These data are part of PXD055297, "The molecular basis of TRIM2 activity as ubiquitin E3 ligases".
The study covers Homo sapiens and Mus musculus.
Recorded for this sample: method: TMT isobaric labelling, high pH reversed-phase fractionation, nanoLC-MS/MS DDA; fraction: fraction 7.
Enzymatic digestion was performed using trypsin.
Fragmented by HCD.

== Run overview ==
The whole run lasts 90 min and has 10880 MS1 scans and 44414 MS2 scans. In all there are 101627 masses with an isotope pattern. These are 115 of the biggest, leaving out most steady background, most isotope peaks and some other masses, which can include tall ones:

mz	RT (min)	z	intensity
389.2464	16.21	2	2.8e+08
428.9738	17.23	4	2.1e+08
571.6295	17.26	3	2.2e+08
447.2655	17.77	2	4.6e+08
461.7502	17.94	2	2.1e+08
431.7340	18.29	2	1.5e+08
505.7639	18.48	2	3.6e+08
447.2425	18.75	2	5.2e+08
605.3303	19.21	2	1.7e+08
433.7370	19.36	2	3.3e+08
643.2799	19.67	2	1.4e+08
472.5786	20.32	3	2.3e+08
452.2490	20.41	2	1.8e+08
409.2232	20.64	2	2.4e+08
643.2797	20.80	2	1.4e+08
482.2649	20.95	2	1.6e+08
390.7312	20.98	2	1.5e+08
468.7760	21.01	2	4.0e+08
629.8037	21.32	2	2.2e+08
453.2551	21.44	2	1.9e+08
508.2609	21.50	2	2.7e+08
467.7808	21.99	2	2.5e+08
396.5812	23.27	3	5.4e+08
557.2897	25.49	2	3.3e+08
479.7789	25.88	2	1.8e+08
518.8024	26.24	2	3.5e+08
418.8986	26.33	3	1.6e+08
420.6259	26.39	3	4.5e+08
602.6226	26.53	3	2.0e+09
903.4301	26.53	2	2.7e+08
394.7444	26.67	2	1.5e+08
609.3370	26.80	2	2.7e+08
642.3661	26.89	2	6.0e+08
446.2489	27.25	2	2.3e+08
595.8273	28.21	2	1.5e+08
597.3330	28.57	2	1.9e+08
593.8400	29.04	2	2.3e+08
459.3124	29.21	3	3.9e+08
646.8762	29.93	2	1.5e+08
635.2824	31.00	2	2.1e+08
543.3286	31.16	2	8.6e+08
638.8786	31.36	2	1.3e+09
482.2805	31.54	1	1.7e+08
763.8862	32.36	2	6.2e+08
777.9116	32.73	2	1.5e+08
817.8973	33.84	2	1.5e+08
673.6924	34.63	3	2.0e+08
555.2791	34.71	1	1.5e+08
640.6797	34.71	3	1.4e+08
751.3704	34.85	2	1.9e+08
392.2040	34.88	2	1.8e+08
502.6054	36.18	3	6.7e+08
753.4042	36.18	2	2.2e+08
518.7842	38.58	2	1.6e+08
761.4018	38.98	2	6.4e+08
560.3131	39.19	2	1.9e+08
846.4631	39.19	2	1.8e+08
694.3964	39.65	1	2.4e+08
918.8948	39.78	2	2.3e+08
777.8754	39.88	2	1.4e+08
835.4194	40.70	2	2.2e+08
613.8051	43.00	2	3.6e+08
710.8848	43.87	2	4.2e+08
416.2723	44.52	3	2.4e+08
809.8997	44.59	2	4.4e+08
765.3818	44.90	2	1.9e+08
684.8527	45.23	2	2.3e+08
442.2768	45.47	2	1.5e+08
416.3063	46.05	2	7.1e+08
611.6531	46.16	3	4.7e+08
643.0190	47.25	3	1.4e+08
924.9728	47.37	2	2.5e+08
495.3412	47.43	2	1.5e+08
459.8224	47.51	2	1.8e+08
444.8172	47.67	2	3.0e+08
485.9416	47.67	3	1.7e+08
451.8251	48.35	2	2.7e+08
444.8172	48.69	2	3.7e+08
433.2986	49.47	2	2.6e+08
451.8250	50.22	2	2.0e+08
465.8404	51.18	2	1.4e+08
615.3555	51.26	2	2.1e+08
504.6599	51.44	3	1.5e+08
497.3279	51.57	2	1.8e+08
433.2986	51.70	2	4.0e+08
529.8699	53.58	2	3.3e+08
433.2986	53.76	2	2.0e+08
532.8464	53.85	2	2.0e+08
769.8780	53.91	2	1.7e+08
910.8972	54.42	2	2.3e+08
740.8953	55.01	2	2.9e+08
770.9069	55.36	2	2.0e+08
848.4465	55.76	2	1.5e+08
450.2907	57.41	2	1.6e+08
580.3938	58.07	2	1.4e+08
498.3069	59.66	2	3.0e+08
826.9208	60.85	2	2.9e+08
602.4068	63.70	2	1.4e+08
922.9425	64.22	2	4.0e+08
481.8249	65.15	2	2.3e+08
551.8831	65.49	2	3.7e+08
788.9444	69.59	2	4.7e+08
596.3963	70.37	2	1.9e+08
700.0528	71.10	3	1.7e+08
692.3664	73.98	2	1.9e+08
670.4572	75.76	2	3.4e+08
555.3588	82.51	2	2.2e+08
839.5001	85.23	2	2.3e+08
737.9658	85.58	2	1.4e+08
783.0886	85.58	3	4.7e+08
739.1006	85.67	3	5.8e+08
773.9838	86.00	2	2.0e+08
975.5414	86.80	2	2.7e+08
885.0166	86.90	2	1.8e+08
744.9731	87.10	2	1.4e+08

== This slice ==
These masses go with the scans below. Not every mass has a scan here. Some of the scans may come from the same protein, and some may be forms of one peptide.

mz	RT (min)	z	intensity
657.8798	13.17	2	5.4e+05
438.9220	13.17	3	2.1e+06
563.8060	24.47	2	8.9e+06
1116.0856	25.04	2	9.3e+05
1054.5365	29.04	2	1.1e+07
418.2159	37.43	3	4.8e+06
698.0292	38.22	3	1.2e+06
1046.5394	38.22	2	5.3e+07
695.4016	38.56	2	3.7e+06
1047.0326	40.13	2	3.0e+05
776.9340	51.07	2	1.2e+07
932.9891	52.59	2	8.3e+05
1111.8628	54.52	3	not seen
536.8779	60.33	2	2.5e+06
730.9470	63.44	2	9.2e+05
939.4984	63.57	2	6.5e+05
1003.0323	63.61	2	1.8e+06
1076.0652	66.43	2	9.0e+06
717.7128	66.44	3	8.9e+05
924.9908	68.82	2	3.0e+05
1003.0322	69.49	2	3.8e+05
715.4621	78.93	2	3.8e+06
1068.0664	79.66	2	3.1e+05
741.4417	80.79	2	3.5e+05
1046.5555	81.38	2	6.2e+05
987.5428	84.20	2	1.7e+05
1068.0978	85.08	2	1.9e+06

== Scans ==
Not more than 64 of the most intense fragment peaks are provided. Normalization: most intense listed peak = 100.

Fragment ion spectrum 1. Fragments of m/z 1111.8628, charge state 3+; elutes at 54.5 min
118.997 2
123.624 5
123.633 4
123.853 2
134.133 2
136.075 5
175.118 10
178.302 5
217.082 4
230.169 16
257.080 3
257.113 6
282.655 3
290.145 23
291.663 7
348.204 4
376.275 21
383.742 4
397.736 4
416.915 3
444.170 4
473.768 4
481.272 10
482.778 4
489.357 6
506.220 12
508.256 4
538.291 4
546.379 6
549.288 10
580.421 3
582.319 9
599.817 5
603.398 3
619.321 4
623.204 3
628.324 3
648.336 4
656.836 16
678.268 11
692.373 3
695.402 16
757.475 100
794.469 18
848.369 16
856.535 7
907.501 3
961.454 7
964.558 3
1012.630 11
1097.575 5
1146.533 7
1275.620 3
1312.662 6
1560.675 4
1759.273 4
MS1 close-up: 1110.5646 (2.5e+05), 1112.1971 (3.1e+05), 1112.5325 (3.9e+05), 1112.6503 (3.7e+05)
Call: [+229.1629]-NHTLVSTDTGGVYAAGGNNEGQLGLGDTDDR
Conf.: 99%
Ions assigned: 290.15 is y2+, 794.47 is b5+, 656.84 is b11++, 230.17 is tag ion, 848.37 is y8+, 695.40 is b4+, 506.22 is y4+, 678.27 is y6+, 549.29 is b8++, 175.12 is y1+, 481.27 is b2+, 582.32 is b3+, 291.66 is b3++, 1146.53 is y11+, 961.45 is y9+, 1312.66 is b11+, 1097.58 is b8+, 136.08 is imm Y, 599.82 is b9++, 397.74 is b5++, 1560.68 is y15+, 217.08 is int. TD, 482.78 is b7-H2O++, 619.32 is b10-H2O++, 348.20 is b4++, 628.32 is b10++, 282.66 is b3-H2O++

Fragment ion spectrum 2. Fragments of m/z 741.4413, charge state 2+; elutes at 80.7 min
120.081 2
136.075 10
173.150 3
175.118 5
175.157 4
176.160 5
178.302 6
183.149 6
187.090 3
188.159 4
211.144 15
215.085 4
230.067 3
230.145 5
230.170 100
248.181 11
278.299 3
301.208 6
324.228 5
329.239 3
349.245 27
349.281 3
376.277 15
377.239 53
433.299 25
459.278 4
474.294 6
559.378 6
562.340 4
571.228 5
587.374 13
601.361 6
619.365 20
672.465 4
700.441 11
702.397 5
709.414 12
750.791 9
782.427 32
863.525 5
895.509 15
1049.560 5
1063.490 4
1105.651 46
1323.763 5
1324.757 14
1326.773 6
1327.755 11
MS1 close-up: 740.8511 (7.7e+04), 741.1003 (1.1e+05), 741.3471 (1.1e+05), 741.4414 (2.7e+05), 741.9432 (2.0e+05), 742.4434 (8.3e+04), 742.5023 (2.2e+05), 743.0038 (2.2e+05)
Call: [+229.1629]-FPLIYGEGK[+229.1629]
Conf.: 99%
Ions assigned: 230.17 is tag ion, 377.24 is b1+, 1105.65 is y8+, 782.43 is y5+, 349.25 is a1+, 433.30 is y2+, 619.37 is y4+, 211.14 is int. PL, 895.51 is y6+, 376.28 is y1+, 587.37 is b3+, 136.08 is imm Y, 474.29 is b2+, 559.38 is a3+, 183.15 is int. PL-CO, 324.23 is int. PLI, 863.53 is b5+, 562.34 is y3+, 120.08 is imm F

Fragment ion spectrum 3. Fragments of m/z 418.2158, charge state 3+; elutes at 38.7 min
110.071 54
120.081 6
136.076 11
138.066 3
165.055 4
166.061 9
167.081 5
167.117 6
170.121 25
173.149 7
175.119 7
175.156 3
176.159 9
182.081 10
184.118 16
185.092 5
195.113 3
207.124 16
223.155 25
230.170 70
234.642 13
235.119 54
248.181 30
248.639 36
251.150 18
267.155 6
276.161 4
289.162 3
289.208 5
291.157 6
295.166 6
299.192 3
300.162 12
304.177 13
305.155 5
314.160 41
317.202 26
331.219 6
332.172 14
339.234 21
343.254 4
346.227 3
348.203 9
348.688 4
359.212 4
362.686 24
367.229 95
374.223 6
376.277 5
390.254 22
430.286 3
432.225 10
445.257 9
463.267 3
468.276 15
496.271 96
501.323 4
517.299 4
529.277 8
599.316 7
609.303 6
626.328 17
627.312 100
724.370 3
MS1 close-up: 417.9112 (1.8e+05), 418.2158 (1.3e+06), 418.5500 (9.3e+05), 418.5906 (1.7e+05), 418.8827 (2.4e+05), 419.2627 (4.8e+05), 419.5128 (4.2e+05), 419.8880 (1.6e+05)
Call: [+229.1629]-HEMPPHIY
Conf.: 99%
Ions assigned: 627.31 is b3+, 496.27 is b2+, 367.23 is b1+, 230.17 is tag ion, 110.07 is imm H, 235.12 is int. PH, 314.16 is b3++, 248.64 is b2++, 223.16 is int. HI-CO, 362.69 is b4++, 339.23 is a1+, 251.15 is int. HI, 626.33 is y5+, 184.12 is b1++, 207.12 is int. PH-CO, 468.28 is a2+, 332.17 is int. PPH, 136.08 is imm Y, 432.23 is y3+, 182.08 is y1+, 445.26 is int. PPHI, 348.20 is int. PHI, 529.28 is y4+, 599.32 is a3+, 609.30 is b3-H2O+, 167.12 is int. PP-CO, 295.17 is y2+, 305.16 is b3-H2O++, 195.11 is int. PP, 724.37 is b4+

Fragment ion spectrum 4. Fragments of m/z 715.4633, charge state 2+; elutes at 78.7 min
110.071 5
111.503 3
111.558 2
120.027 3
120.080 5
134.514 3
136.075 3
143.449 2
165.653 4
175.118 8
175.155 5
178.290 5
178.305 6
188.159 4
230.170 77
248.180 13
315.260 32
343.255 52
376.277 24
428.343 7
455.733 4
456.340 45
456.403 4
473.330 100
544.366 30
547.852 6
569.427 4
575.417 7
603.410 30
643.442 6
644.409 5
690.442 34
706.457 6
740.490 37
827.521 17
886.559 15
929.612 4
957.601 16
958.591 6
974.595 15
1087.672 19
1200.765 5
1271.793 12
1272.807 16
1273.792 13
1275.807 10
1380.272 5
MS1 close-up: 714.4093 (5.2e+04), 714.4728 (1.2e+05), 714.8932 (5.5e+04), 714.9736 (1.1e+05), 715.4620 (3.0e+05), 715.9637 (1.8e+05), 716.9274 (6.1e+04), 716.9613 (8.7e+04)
Call: [+229.1629]-IIFSPVAPK[+229.1629]
Conf.: 99%
Ions assigned: 473.33 is y2+, 230.17 is tag ion, 343.26 is b1+, 456.34 is b2+, 740.49 is y5+, 690.44 is b4+, 315.26 is a1+, 603.41 is b3+, 544.37 is y3+, 376.28 is y1+, 1087.67 is y8+, 827.52 is y6+, 957.60 is b7+, 886.56 is b6+, 974.60 is y7+, 575.42 is a3+, 428.34 is a2+, 643.44 is y4+, 706.46 is precursor-H2O++, 120.08 is imm F, 929.61 is a7+

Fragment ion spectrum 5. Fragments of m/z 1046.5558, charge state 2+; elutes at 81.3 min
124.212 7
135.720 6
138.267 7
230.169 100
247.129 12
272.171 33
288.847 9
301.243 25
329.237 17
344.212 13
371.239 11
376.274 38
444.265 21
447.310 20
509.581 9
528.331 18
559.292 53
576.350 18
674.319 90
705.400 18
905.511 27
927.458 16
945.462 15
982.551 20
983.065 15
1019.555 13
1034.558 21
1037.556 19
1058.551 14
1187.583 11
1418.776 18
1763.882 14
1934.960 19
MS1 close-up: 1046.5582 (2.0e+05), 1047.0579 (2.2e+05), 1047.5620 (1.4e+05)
Call: [+229.1629]-VDDDLGTIESLEEAK[+229.1629]
Conf.: 99%
Ions assigned: 230.17 is tag ion, 674.32 is b4+, 559.29 is b3+, 376.27 is y1+, 905.51 is y6+, 301.24 is a1+, 444.27 is b2+, 1034.56 is y7+, 447.31 is y2+, 1037.56 is precursor-H2O++, 705.40 is y4+, 1418.78 is y11+, 576.35 is y3+, 329.24 is b1+, 927.46 is b7-H2O+, 945.46 is b7+, 1058.55 is b8+, 1763.88 is y14+, 1187.58 is b9+

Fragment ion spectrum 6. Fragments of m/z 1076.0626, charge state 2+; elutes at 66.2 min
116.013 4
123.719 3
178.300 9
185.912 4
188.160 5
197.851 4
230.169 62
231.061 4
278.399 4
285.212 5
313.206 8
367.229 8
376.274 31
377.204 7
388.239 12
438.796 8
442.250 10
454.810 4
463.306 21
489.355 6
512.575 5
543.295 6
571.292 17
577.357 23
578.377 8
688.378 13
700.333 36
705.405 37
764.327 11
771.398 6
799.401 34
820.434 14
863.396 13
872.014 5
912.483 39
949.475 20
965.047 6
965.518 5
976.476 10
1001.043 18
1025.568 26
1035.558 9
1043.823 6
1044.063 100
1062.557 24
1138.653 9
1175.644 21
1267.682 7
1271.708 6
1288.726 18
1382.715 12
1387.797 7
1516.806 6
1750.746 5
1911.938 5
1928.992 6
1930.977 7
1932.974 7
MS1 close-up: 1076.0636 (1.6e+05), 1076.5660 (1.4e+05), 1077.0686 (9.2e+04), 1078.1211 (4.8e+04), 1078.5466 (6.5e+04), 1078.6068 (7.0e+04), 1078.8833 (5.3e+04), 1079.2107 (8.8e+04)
Call: [+229.1629]-M[+15.9949]EEEVLLLEDQNSK[+229.1629]
Conf.: 99%
Ions assigned: 1044.06 is precursor-CH4SO++, 230.17 is tag ion, 912.48 is b6-CH4SO+, 705.41 is y4+, 700.33 is b4-CH4SO+, 799.40 is b5-CH4SO+, 376.27 is y1+, 1025.57 is b7-CH4SO+, 1062.56 is y7+, 1175.64 is y8+, 463.31 is y2+, 949.48 is y6+, 1288.73 is y9+, 571.29 is b3-CH4SO+, 820.43 is y5+, 863.40 is b5+, 688.38 is y4-NH3+, 1382.72 is b10-CH4SO+, 764.33 is b4+, 976.48 is b6+, 442.25 is b2-CH4SO+, 1138.65 is b8-CH4SO+, 1387.80 is y10+, 377.20 is b1+, 1271.71 is y9-NH3+

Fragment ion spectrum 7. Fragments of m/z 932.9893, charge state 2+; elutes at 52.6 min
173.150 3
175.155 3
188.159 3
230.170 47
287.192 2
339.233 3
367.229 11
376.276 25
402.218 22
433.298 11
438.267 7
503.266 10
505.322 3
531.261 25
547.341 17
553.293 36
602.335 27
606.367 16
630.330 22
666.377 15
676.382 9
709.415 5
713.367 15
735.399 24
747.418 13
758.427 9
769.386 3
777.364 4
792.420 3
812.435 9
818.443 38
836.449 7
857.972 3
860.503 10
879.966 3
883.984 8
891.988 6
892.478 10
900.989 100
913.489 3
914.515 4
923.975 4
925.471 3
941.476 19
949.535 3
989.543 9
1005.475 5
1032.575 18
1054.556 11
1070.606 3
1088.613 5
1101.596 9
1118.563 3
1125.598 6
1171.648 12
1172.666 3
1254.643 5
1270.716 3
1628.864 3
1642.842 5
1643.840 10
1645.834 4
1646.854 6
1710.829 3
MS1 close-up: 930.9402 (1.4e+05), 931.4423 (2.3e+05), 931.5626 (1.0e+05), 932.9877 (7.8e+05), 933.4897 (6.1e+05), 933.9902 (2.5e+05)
Call: [+229.1629]-GDEVM[+15.9949]VELAENGK[+229.1629]
Conf.: 99%
Ions assigned: 900.99 is precursor-CH4SO++, 230.17 is tag ion, 602.34 is a4+, 531.26 is b3+, 376.28 is y1+, 630.33 is b4+, 402.22 is b2+, 941.48 is b7-CH4SO+, 547.34 is y3+, 713.37 is b5-CH4SO+, 747.42 is y5+, 1171.65 is y9-CH4SO+, 433.30 is y2+, 1054.56 is b8-CH4SO+, 860.50 is y6+, 503.27 is a3+, 676.38 is y4+, 989.54 is y7+, 812.44 is b6-CH4SO+, 1125.60 is b9-CH4SO+, 1254.64 is b10-CH4SO+, 1088.61 is y8+, 1005.48 is b7+, 777.36 is b5+, 1270.72 is y10-CH4SO+, 1118.56 is b8+, 1070.61 is y8-H2O+, 287.19 is b1+

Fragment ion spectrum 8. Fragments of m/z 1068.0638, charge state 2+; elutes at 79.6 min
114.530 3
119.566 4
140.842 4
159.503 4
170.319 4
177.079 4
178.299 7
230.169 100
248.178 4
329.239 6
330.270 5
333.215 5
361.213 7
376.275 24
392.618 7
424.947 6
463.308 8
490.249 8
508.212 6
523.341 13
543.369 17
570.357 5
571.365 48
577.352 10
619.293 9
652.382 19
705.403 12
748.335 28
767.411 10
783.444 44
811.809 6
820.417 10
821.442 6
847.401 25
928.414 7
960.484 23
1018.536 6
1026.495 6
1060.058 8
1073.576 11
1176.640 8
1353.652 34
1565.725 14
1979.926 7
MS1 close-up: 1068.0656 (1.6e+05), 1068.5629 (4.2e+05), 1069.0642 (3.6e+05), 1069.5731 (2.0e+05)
Against scan 6, this peptide measures about 16.00 Da lighter. The peaks in common include scan 6's y1+, y2+ and y4+. Shifted by that mass: that scan's b1+ to 361.21, b4+ to 748.34, b5+ to 847.40, b6+ to 960.48.
Call: [+229.1629]-MEEEVLLLEDQNSK[+229.1629]
Conf.: 99%
Ions assigned: 230.17 is tag ion, 748.34 is b4+, 847.40 is b5+, 376.28 is y1+, 960.48 is b6+, 705.40 is y4+, 1073.58 is b7+, 577.35 is y3+, 619.29 is b3+, 490.25 is b2+, 463.31 is y2+, 361.21 is b1+, 333.22 is a1+

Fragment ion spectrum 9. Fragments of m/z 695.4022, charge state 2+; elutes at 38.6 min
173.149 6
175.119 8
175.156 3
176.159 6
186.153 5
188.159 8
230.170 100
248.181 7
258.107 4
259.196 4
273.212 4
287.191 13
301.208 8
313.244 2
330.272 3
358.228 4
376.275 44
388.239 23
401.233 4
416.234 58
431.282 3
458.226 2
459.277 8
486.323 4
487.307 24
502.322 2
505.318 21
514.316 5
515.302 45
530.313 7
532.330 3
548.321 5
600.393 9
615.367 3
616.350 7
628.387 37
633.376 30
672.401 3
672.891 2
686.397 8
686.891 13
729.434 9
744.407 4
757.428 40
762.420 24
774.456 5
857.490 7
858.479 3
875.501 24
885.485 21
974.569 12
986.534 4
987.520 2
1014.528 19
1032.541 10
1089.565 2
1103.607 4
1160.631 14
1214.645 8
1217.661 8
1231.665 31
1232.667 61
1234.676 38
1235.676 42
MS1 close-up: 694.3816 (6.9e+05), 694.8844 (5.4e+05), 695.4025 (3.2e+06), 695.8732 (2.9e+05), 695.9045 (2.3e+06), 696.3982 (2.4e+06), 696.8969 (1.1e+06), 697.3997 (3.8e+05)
Call: [+229.1629]-GEVLEQEK[+229.1629]
Conf.: 99%
Ions assigned: 230.17 is tag ion, 416.23 is b2+, 515.30 is b3+, 376.28 is y1+, 757.43 is b5+, 628.39 is b4+, 633.38 is y3+, 875.50 is y5+, 762.42 is y4+, 487.31 is a3+, 388.24 is a2+, 505.32 is y2+, 885.49 is b6+, 1014.53 is b7+, 287.19 is b1+, 686.89 is precursor-NH3++, 974.57 is y6+, 600.39 is a4+, 729.43 is a5+, 686.40 is precursor-H2O++, 616.35 is y3-NH3+, 857.49 is y5-H2O+, 1103.61 is y7+, 986.53 is a7+, 258.11 is int. EQ, 259.20 is a1+, 744.41 is y4-H2O+, 615.37 is y3-H2O+, 858.48 is y5-NH3+

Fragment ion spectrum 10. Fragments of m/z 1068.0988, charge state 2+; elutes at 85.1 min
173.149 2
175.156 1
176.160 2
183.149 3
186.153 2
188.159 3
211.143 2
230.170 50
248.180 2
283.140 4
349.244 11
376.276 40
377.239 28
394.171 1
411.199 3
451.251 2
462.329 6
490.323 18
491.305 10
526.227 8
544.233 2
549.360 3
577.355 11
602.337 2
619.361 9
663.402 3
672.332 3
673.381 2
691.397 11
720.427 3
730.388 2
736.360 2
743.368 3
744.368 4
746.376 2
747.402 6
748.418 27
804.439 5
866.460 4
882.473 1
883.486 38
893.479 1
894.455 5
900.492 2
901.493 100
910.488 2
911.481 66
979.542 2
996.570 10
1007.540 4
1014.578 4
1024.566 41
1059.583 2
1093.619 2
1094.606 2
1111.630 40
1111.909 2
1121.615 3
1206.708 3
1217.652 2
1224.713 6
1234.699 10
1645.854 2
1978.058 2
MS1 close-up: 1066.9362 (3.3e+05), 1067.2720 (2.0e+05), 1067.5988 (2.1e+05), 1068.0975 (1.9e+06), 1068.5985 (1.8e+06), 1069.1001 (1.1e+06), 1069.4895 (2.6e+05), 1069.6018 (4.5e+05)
Call: [+229.1629]-FLSNGYIPIPGQQDK[+229.1629]
Conf.: 99%
Ions assigned: 901.49 is y6+, 911.48 is b6+, 230.17 is tag ion, 1024.57 is b7+, 376.28 is y1+, 1111.63 is y8+, 883.49 is y6-H2O+, 377.24 is b1+, 748.42 is b5+, 490.32 is b2+, 349.24 is a1+, 691.40 is b4+, 577.36 is b3+, 1234.70 is b9+, 996.57 is y7-H2O+, 491.31 is y2+, 619.36 is y3+, 526.23 is int. PGQQD, 462.33 is a2+, 1224.71 is y9+, 804.44 is y5+, 894.46 is b6-NH3+, 1007.54 is b7-NH3+, 283.14 is int. PGQ, 1014.58 is y7+, 1121.62 is b8+, 1206.71 is y9-H2O+, 720.43 is a5+, 411.20 is int. PGQQ, 663.40 is a4+, 183.15 is int. IP-CO, 549.36 is a3+, 602.34 is y3-NH3+, 730.39 is y4-NH3+, 211.14 is int. IP, 673.38 is b4-H2O+, 1094.61 is y8-NH3+, 1059.58 is precursor-NH3++, 1093.62 is y8-H2O+, 893.48 is b6-H2O+

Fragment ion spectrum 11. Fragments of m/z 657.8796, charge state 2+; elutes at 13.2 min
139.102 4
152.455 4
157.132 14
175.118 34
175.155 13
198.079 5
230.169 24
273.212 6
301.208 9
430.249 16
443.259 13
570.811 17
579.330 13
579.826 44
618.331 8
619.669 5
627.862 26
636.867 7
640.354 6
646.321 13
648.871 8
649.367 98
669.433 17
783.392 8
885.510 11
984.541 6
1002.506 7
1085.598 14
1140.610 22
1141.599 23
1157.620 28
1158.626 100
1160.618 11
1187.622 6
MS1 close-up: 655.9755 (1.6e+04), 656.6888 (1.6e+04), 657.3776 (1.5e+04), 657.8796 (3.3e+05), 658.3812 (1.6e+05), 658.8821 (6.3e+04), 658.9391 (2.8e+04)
Call: [+229.1629]-AESEHK[+229.1629]R
Conf.: 90%
Ions assigned: 649.37 is precursor-NH3++, 175.12 is y1+, 230.17 is tag ion, 669.43 is y3+, 430.25 is b2+, 443.26 is y5++, 646.32 is b4+, 885.51 is y5+, 301.21 is b1+, 618.33 is a4+, 783.39 is b5+, 648.87 is precursor-H2O++, 273.21 is a1+

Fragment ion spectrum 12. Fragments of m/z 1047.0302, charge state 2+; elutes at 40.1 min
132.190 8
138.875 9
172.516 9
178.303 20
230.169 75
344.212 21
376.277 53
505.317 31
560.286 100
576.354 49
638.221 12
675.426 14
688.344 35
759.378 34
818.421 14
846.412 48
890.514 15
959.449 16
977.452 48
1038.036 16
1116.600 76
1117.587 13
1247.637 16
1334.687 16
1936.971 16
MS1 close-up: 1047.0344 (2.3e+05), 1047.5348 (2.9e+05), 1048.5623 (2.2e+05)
Call: [+229.1629]-NTDQASMPENTVAQ[+0.9840]K[+229.1629]
Conf.: 99%
Ions assigned: 560.29 is b3+, 1116.60 is y8+, 230.17 is tag ion, 376.28 is y1+, 576.35 is y3+, 977.45 is b7+, 846.41 is b6+, 688.34 is b4+, 759.38 is b5+, 505.32 is y2+, 344.21 is b1+, 959.45 is b7-H2O+, 1334.69 is y10+, 1038.04 is precursor-H2O++, 1247.64 is y9+, 890.51 is y6+, 818.42 is a6+, 675.43 is y4+

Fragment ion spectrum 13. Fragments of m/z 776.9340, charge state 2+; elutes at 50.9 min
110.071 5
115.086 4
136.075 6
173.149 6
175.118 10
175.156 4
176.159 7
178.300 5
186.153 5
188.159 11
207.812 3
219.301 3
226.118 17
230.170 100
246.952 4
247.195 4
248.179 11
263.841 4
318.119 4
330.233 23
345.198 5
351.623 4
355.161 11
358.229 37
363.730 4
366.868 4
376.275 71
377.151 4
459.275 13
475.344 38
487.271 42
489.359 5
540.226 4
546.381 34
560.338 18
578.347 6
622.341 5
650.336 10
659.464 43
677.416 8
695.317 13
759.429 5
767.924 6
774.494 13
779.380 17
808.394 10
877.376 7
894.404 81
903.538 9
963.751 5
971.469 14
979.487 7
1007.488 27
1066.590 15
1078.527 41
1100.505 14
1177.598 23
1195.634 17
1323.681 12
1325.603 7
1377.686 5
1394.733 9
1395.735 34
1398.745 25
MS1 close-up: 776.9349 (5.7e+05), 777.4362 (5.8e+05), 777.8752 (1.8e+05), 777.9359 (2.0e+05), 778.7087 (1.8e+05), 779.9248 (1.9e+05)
Call: [+229.1629]-QEYEDIAVK[+229.1629]
Conf.: 99%
Ions assigned: 230.17 is tag ion, 894.40 is b5+, 376.28 is y1+, 659.46 is y4+, 487.27 is b2+, 1078.53 is b7+, 475.34 is y2+, 358.23 is b1+, 546.38 is y3+, 1007.49 is b6+, 330.23 is y4++, 1177.60 is b8+, 779.38 is b4+, 1195.63 is y8+, 1066.59 is y7+, 459.28 is a2+, 774.49 is y5+, 650.34 is b3+, 903.54 is y6+, 979.49 is a6+, 877.38 is b5-NH3+, 767.92 is precursor-H2O++, 136.08 is imm Y, 622.34 is a3+

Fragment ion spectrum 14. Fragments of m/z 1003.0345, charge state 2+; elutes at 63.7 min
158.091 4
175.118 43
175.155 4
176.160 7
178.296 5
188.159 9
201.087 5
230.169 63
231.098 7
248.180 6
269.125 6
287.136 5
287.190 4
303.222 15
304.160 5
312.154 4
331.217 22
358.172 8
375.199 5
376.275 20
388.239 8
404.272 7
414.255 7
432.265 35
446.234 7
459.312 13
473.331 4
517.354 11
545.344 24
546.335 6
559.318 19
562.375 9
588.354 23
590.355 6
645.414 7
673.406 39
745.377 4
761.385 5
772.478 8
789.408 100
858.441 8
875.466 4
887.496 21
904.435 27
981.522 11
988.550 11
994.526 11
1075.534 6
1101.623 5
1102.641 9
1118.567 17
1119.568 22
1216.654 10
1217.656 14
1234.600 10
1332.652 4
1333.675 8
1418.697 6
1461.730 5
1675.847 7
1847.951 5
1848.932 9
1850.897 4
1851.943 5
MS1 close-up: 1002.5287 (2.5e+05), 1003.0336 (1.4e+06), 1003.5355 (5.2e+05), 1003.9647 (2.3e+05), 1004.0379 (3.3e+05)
Call: [+229.1629]-TTLQVDTLN[+0.9840]TELAAER
Conf.: 99%
Ions assigned: 789.41 is y7+, 230.17 is tag ion, 175.12 is y1+, 673.41 is b4+, 432.27 is b2+, 904.44 is y8+, 545.34 is b3+, 331.22 is b1+, 1119.57 is y10+ isotope, 887.50 is b6+, 559.32 is y5+, 1118.57 is y10+, 303.22 is a1+, 1217.66 is b9+ isotope, 994.53 is precursor-NH3++, 517.35 is a3+, 988.55 is b7+, 1216.65 is b9+, 772.48 is b5+, 358.17 is y3-NH3+, 404.27 is a2+, 414.26 is b2-H2O+, 446.23 is y4+, 645.41 is a4+, 231.10 is int. TE, 201.09 is int. AE, 304.16 is y2+, 287.14 is y2-NH3+, 1101.62 is b8+, 375.20 is y3+, 158.09 is y1-NH3+, 1332.65 is y12+

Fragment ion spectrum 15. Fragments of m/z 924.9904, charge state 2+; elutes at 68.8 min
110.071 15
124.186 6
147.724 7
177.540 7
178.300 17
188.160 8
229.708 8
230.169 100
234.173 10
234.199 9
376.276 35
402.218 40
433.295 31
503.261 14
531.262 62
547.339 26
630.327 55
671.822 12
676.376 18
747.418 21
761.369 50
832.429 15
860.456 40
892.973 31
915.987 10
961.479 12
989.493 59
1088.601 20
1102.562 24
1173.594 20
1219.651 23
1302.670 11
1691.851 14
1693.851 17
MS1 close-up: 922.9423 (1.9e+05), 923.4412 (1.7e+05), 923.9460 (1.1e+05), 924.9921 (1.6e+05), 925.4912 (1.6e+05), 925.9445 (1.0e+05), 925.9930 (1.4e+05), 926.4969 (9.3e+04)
Relative to scan 7, this peptide measures about 16.00 Da lighter. Shared peaks include scan 7's b3+, b4+, y1+, y2+, y3+, y4+, y5+ and y8+. Moved by the same mass: scan 7's b5+ to 761.37, b7+ to 989.49, b8+ to 1102.56.
Call: [+229.1629]-GDEVMVELAENGK[+229.1629]
Conf.: 99%
Ions assigned: 230.17 is tag ion, 531.26 is b3+, 989.49 is b7+, 630.33 is b4+, 761.37 is b5+, 402.22 is b2+, 376.28 is y1+, 433.30 is y2+, 547.34 is y3+, 1102.56 is b8+, 1219.65 is y9+, 747.42 is y5+, 1088.60 is y8+, 1173.59 is b9+, 676.38 is y4+, 503.26 is a3+, 961.48 is a7+, 915.99 is precursor-H2O++

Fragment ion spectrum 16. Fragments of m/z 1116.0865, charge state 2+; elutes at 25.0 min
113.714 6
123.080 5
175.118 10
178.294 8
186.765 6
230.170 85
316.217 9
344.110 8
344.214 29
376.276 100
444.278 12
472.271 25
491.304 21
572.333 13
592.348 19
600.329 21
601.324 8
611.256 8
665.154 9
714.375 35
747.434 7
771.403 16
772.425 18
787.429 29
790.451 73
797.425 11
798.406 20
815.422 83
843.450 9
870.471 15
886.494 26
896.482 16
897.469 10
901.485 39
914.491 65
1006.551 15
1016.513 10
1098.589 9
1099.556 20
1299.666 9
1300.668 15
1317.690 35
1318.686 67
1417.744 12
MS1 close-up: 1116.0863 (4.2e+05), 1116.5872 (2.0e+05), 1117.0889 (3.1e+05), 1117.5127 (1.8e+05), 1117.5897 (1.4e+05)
Call: [+229.1629]-NQQNTVPSQSQPTTDK[+229.1629]
Conf.: 99%
Ions assigned: 376.28 is y1+, 230.17 is tag ion, 815.42 is b5+, 790.45 is y5+, 914.49 is b6+, 901.49 is y6-NH3+, 1317.69 is y10+, 714.38 is b4+, 344.21 is b1+, 787.43 is a5+, 886.49 is a6+, 472.27 is b2+, 600.33 is b3+, 491.30 is y2+, 592.35 is y3+, 896.48 is b6-H2O+, 1300.67 is y10-NH3+, 572.33 is a3+, 444.28 is a2+, 897.47 is b6-NH3+, 316.22 is a1+, 1299.67 is y10-H2O+

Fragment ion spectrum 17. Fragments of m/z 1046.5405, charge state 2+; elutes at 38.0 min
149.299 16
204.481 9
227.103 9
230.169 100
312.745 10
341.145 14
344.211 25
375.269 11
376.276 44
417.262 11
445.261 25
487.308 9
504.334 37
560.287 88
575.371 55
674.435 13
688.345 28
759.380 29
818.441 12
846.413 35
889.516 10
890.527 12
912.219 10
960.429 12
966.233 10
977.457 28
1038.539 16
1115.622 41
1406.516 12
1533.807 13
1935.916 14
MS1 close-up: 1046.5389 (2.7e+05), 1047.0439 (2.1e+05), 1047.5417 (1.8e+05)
Relative to scan 12, this peptide measures about 0.98 Da lighter. Shared peaks include that scan's b1+, b3+, b4+, b5+, b6+, b7+ and y1+. Moved by the same mass: scan 12's y2+ to 504.33, y3+ to 575.37, y4+ to 674.44, y8+ to 1115.62.
Call: [+229.1629]-NTDQASMPENTVAQK[+229.1629]
Conf.: 99%
Ions assigned: 230.17 is tag ion, 560.29 is b3+, 575.37 is y3+, 376.28 is y1+, 1115.62 is y8+, 504.33 is y2+, 846.41 is b6+, 759.38 is b5+, 688.35 is b4+, 977.46 is b7+, 344.21 is b1+, 445.26 is b2+, 341.15 is int. PEN, 674.44 is y4+, 960.43 is b7-NH3+, 417.26 is a2+, 227.10 is int. PE, 487.31 is y2-NH3+

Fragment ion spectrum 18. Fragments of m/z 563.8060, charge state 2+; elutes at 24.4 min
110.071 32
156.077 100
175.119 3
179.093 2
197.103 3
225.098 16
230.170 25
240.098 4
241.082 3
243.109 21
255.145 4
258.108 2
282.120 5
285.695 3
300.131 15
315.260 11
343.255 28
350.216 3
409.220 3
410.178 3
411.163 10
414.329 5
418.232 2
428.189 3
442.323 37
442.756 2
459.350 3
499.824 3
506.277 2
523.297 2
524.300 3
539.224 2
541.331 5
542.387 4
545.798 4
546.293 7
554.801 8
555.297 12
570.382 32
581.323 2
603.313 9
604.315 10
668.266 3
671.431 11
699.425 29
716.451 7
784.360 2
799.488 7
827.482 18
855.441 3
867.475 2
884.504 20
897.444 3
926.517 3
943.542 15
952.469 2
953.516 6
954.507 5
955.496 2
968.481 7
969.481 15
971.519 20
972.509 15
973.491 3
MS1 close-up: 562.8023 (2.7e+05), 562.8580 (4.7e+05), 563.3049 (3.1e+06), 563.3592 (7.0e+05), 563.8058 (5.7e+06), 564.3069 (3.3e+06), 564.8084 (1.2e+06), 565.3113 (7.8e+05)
Call: [+229.1629]-LVQEQGSH
Conf.: 99%
Ions assigned: 156.08 is y1+, 442.32 is b2+, 110.07 is imm H, 570.38 is b3+, 699.43 is b4+, 343.26 is b1+, 230.17 is tag ion, 243.11 is y2+, 884.50 is b6+, 827.48 is b5+, 225.10 is y2-H2O+, 300.13 is y3+, 555.30 is precursor-NH3++, 671.43 is a4+, 315.26 is a1+, 411.16 is y4-NH3+, 554.80 is precursor-H2O++, 799.49 is a5+, 954.51 is b7-NH3+, 414.33 is a2+, 282.12 is y3-H2O+, 542.39 is a3+, 240.10 is int. QE-H2O, 428.19 is y4+, 668.27 is y6-NH3+, 410.18 is y4-H2O+, 539.22 is y5-H2O+, 258.11 is int. QE, 867.48 is b6-NH3+, 784.36 is y7+

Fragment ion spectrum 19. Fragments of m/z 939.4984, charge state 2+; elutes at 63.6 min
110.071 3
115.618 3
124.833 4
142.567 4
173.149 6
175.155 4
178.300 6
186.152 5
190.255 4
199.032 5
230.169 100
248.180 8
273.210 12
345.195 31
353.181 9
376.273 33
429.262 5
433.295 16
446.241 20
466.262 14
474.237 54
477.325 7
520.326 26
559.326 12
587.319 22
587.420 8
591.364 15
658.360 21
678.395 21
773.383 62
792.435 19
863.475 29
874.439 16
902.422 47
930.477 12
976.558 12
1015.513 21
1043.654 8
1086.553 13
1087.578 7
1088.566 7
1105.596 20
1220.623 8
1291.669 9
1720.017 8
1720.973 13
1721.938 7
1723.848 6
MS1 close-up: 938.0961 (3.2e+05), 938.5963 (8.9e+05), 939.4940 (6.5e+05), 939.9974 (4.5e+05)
Call: [+229.1629]-DELADEIANSASGK[+229.1629]
Conf.: 99%
Ions assigned: 230.17 is tag ion, 773.38 is b5+, 474.24 is b2+, 902.42 is b6+, 376.27 is y1+, 345.20 is b1+, 863.48 is y7+, 520.33 is y3+, 587.32 is b3+, 678.40 is y5+, 1015.51 is b7+, 658.36 is b4+, 1105.60 is y9+, 446.24 is a2+, 792.44 is y6+, 433.30 is y2+, 591.36 is y4+, 1086.55 is b8+, 976.56 is y8+, 930.48 is precursor-H2O++, 559.33 is a3+, 1291.67 is y11+, 1220.62 is y10+, 1087.58 is y9-H2O+, 1088.57 is y9-NH3+

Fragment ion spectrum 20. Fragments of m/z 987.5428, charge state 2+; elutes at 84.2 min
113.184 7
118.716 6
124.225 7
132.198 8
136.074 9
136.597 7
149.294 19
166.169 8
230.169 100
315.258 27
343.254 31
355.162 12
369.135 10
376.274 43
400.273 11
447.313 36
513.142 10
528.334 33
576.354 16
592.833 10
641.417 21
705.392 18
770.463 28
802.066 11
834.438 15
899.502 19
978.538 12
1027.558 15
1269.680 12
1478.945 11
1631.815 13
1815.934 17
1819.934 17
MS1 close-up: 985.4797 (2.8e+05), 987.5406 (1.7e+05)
Call: [+229.1629]-IGQLEEQLEQ[+0.9840]EAK[+229.1629]
Conf.: 99%
Ions assigned: 230.17 is tag ion, 376.27 is y1+, 447.31 is y2+, 528.33 is b3+, 343.25 is b1+, 770.46 is b5+, 315.26 is a1+, 641.42 is b4+, 899.50 is b6+, 705.39 is y4+, 576.35 is y3+, 1027.56 is b7+, 834.44 is y5+, 1631.82 is y12+, 978.54 is precursor-H2O++, 1269.68 is b9+, 400.27 is b2+

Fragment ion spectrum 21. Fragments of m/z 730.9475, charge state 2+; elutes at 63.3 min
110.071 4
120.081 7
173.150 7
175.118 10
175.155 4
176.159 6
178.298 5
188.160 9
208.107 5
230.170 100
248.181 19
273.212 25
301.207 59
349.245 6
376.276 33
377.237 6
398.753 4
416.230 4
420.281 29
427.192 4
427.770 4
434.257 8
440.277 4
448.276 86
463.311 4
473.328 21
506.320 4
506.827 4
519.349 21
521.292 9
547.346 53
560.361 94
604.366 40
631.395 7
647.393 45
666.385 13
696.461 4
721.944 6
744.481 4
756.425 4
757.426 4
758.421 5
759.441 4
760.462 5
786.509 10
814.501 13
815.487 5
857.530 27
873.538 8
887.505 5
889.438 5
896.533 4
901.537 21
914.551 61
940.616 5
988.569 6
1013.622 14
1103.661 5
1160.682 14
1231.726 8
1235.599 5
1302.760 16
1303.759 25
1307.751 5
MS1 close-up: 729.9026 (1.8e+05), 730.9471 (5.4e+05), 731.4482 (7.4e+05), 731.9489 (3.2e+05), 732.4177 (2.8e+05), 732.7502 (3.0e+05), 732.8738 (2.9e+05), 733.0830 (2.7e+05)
Call: [+229.1629]-AFVGPLSPSK[+229.1629]
Conf.: 99%
Ions assigned: 230.17 is tag ion, 560.36 is y3+, 448.28 is b2+, 914.55 is y7+, 301.21 is b1+, 547.35 is b3+, 647.39 is y4+, 604.37 is b4+, 376.28 is y1+, 420.28 is a2+, 857.53 is y6+, 273.21 is a1+, 901.54 is b7+, 519.35 is a3+, 1013.62 is y8+, 1160.68 is y9+, 814.50 is b6+, 786.51 is a6+, 873.54 is a7+, 120.08 is imm F, 721.94 is precursor-H2O++, 896.53 is y7-H2O+, 463.31 is y2+

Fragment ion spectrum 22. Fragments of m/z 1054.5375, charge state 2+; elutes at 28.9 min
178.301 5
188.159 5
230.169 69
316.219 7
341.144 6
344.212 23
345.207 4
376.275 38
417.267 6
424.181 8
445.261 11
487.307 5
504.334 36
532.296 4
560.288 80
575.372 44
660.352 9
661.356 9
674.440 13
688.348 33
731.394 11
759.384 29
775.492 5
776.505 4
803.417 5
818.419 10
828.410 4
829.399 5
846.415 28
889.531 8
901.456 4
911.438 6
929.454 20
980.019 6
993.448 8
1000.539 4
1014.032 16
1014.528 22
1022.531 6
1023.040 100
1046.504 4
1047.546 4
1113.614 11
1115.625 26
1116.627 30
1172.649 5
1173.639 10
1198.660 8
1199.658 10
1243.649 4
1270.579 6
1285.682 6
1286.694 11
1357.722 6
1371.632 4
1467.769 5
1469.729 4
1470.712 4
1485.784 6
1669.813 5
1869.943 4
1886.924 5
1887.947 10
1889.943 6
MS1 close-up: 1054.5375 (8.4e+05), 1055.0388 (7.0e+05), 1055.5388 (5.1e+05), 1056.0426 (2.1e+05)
Relative to scan 17, the neutral mass is about 15.99 Da heavier. Recurring here: that scan's b4+, b5+, b6+, y1+, y2+, y3+, y4+ and y8+. Shifted by that mass: scan 17's b7+ to 993.45.
Call: [+229.1629]-NTDQASM[+15.9949]PENTVAQK[+229.1629]
Conf.: 99%
Ions assigned: 560.29 is b3+, 230.17 is tag ion, 575.37 is y3+, 376.28 is y1+, 504.33 is y2+, 688.35 is b4+, 1116.63 is y8+ isotope, 759.38 is b5+, 846.42 is b6+, 1115.63 is y8+, 344.21 is b1+, 929.45 is b7-CH4SO+, 674.44 is y4+, 445.26 is b2+, 818.42 is a6+, 1199.66 is y9-CH4SO+ isotope, 660.35 is a4+, 889.53 is y6+, 1198.66 is y9-CH4SO+, 993.45 is b7+, 316.22 is a1+, 417.27 is a2+, 341.14 is int. PEN, 775.49 is y5+, 487.31 is y2-NH3+, 532.30 is a3+, 828.41 is b6-H2O+

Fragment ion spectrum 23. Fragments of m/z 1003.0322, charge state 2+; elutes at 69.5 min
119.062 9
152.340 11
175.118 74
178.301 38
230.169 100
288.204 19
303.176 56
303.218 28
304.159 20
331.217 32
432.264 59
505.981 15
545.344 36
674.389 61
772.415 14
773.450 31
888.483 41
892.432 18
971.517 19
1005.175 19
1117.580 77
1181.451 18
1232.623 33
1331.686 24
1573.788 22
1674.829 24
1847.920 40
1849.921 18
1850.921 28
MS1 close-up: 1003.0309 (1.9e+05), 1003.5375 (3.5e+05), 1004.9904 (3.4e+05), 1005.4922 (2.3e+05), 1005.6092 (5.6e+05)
Same precursor as scan 14, but 6 min later. A modification may sit on another residue here, which would move the fragments between the two sites. Recurring here: that scan's b1+, b2+, b3+, y1+ and y2+.
Call: [+229.1629]-TTLQ[+0.9840]VDTLNTELAAER
Conf.: 99%
Ions assigned: 230.17 is tag ion, 1117.58 is y10+, 175.12 is y1+, 674.39 is b4+, 432.26 is b2+, 888.48 is b6+, 545.34 is b3+, 1232.62 is y11+, 331.22 is b1+, 773.45 is b5+, 303.22 is a1+, 1331.69 is y12+, 1674.83 is y15+, 1573.79 is y14+, 304.16 is y2+, 971.52 is b7-H2O+

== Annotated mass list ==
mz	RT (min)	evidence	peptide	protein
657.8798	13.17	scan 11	[+229.1629]-AESEHK[+229.1629]R	Myh10
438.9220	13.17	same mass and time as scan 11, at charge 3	[+229.1629]-AESEHK[+229.1629]R	Myh10
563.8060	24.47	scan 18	[+229.1629]-LVQEQGSH	Myh10
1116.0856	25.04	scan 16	[+229.1629]-NQQNTVPSQSQPTTDK[+229.1629]	Ankle2
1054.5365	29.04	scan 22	[+229.1629]-NTDQASM[+15.9949]PENTVAQK[+229.1629]	Myh10
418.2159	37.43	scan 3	[+229.1629]-HEMPPHIY	Myh10 (or a close relative)
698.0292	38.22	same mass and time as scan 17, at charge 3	[+229.1629]-NTDQASMPENTVAQK[+229.1629]	Myh10
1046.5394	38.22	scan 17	[+229.1629]-NTDQASMPENTVAQK[+229.1629]	Myh10
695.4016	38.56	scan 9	[+229.1629]-GEVLEQEK[+229.1629]	Pcgf2
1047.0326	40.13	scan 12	[+229.1629]-NTDQASMPENTVAQ[+0.9840]K[+229.1629]	Myh10
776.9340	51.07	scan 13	[+229.1629]-QEYEDIAVK[+229.1629]	Ogt
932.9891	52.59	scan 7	[+229.1629]-GDEVM[+15.9949]VELAENGK[+229.1629]	Myh10
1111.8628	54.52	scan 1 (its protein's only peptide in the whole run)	[+229.1629]-NHTLVSTDTGGVYAAGGNNEGQLGLGDTDDR	Rpgr (rests on one peptide)
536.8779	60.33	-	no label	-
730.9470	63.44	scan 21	[+229.1629]-AFVGPLSPSK[+229.1629]	Ankle2
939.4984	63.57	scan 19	[+229.1629]-DELADEIANSASGK[+229.1629]	Myh10
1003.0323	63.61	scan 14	[+229.1629]-TTLQVDTLN[+0.9840]TELAAER	Myh10
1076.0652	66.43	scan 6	[+229.1629]-M[+15.9949]EEEVLLLEDQNSK[+229.1629]	Myh10
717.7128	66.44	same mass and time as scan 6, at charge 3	[+229.1629]-M[+15.9949]EEEVLLLEDQNSK[+229.1629]	Myh10
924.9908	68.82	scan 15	[+229.1629]-GDEVMVELAENGK[+229.1629]	Myh10
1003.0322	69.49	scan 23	[+229.1629]-TTLQ[+0.9840]VDTLNTELAAER	Myh10
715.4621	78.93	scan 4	[+229.1629]-IIFSPVAPK[+229.1629]	Ogt
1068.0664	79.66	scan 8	[+229.1629]-MEEEVLLLEDQNSK[+229.1629]	Myh10
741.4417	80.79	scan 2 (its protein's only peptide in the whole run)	[+229.1629]-FPLIYGEGK[+229.1629]	Ppm1h (rests on one peptide)
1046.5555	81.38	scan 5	[+229.1629]-VDDDLGTIESLEEAK[+229.1629]	Myh10
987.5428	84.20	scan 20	[+229.1629]-IGQLEEQLEQ[+0.9840]EAK[+229.1629]	Myh10
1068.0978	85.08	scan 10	[+229.1629]-FLSNGYIPIPGQQDK[+229.1629]	Myh10

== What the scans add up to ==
- Scans 3, 5, 6, 7, 8, 10, 11, 12, 14, 15, 17, 18, 19, 20, 22 and 23: 11 peptides of Myosin-10 (Myh10, Q61879). These scans cover residues 55-67, 148-155, 309-323, 366-380, 553-560, 983-996, 1248-1254, 1380-1394, 1711-1724, 1762-1777 and 1823-1835 of its 1976 residues. 1 of the peptides could also come from a close relative.
- Scans 4 and 13: 2 peptides of UDP-N-acetylglucosamine--peptide N-acetylglucosaminyltransferase 110 kDa subunit (Ogt, Q8CGY8). These scans cover residues 900-908 and 974-982 of its 1046 residues.
- Scans 16 and 21: 2 peptides of Ankyrin repeat and LEM domain-containing protein 2 (Ankle2, Q6P1H6). These scans cover residues 529-538 and 666-681 of its 964 residues.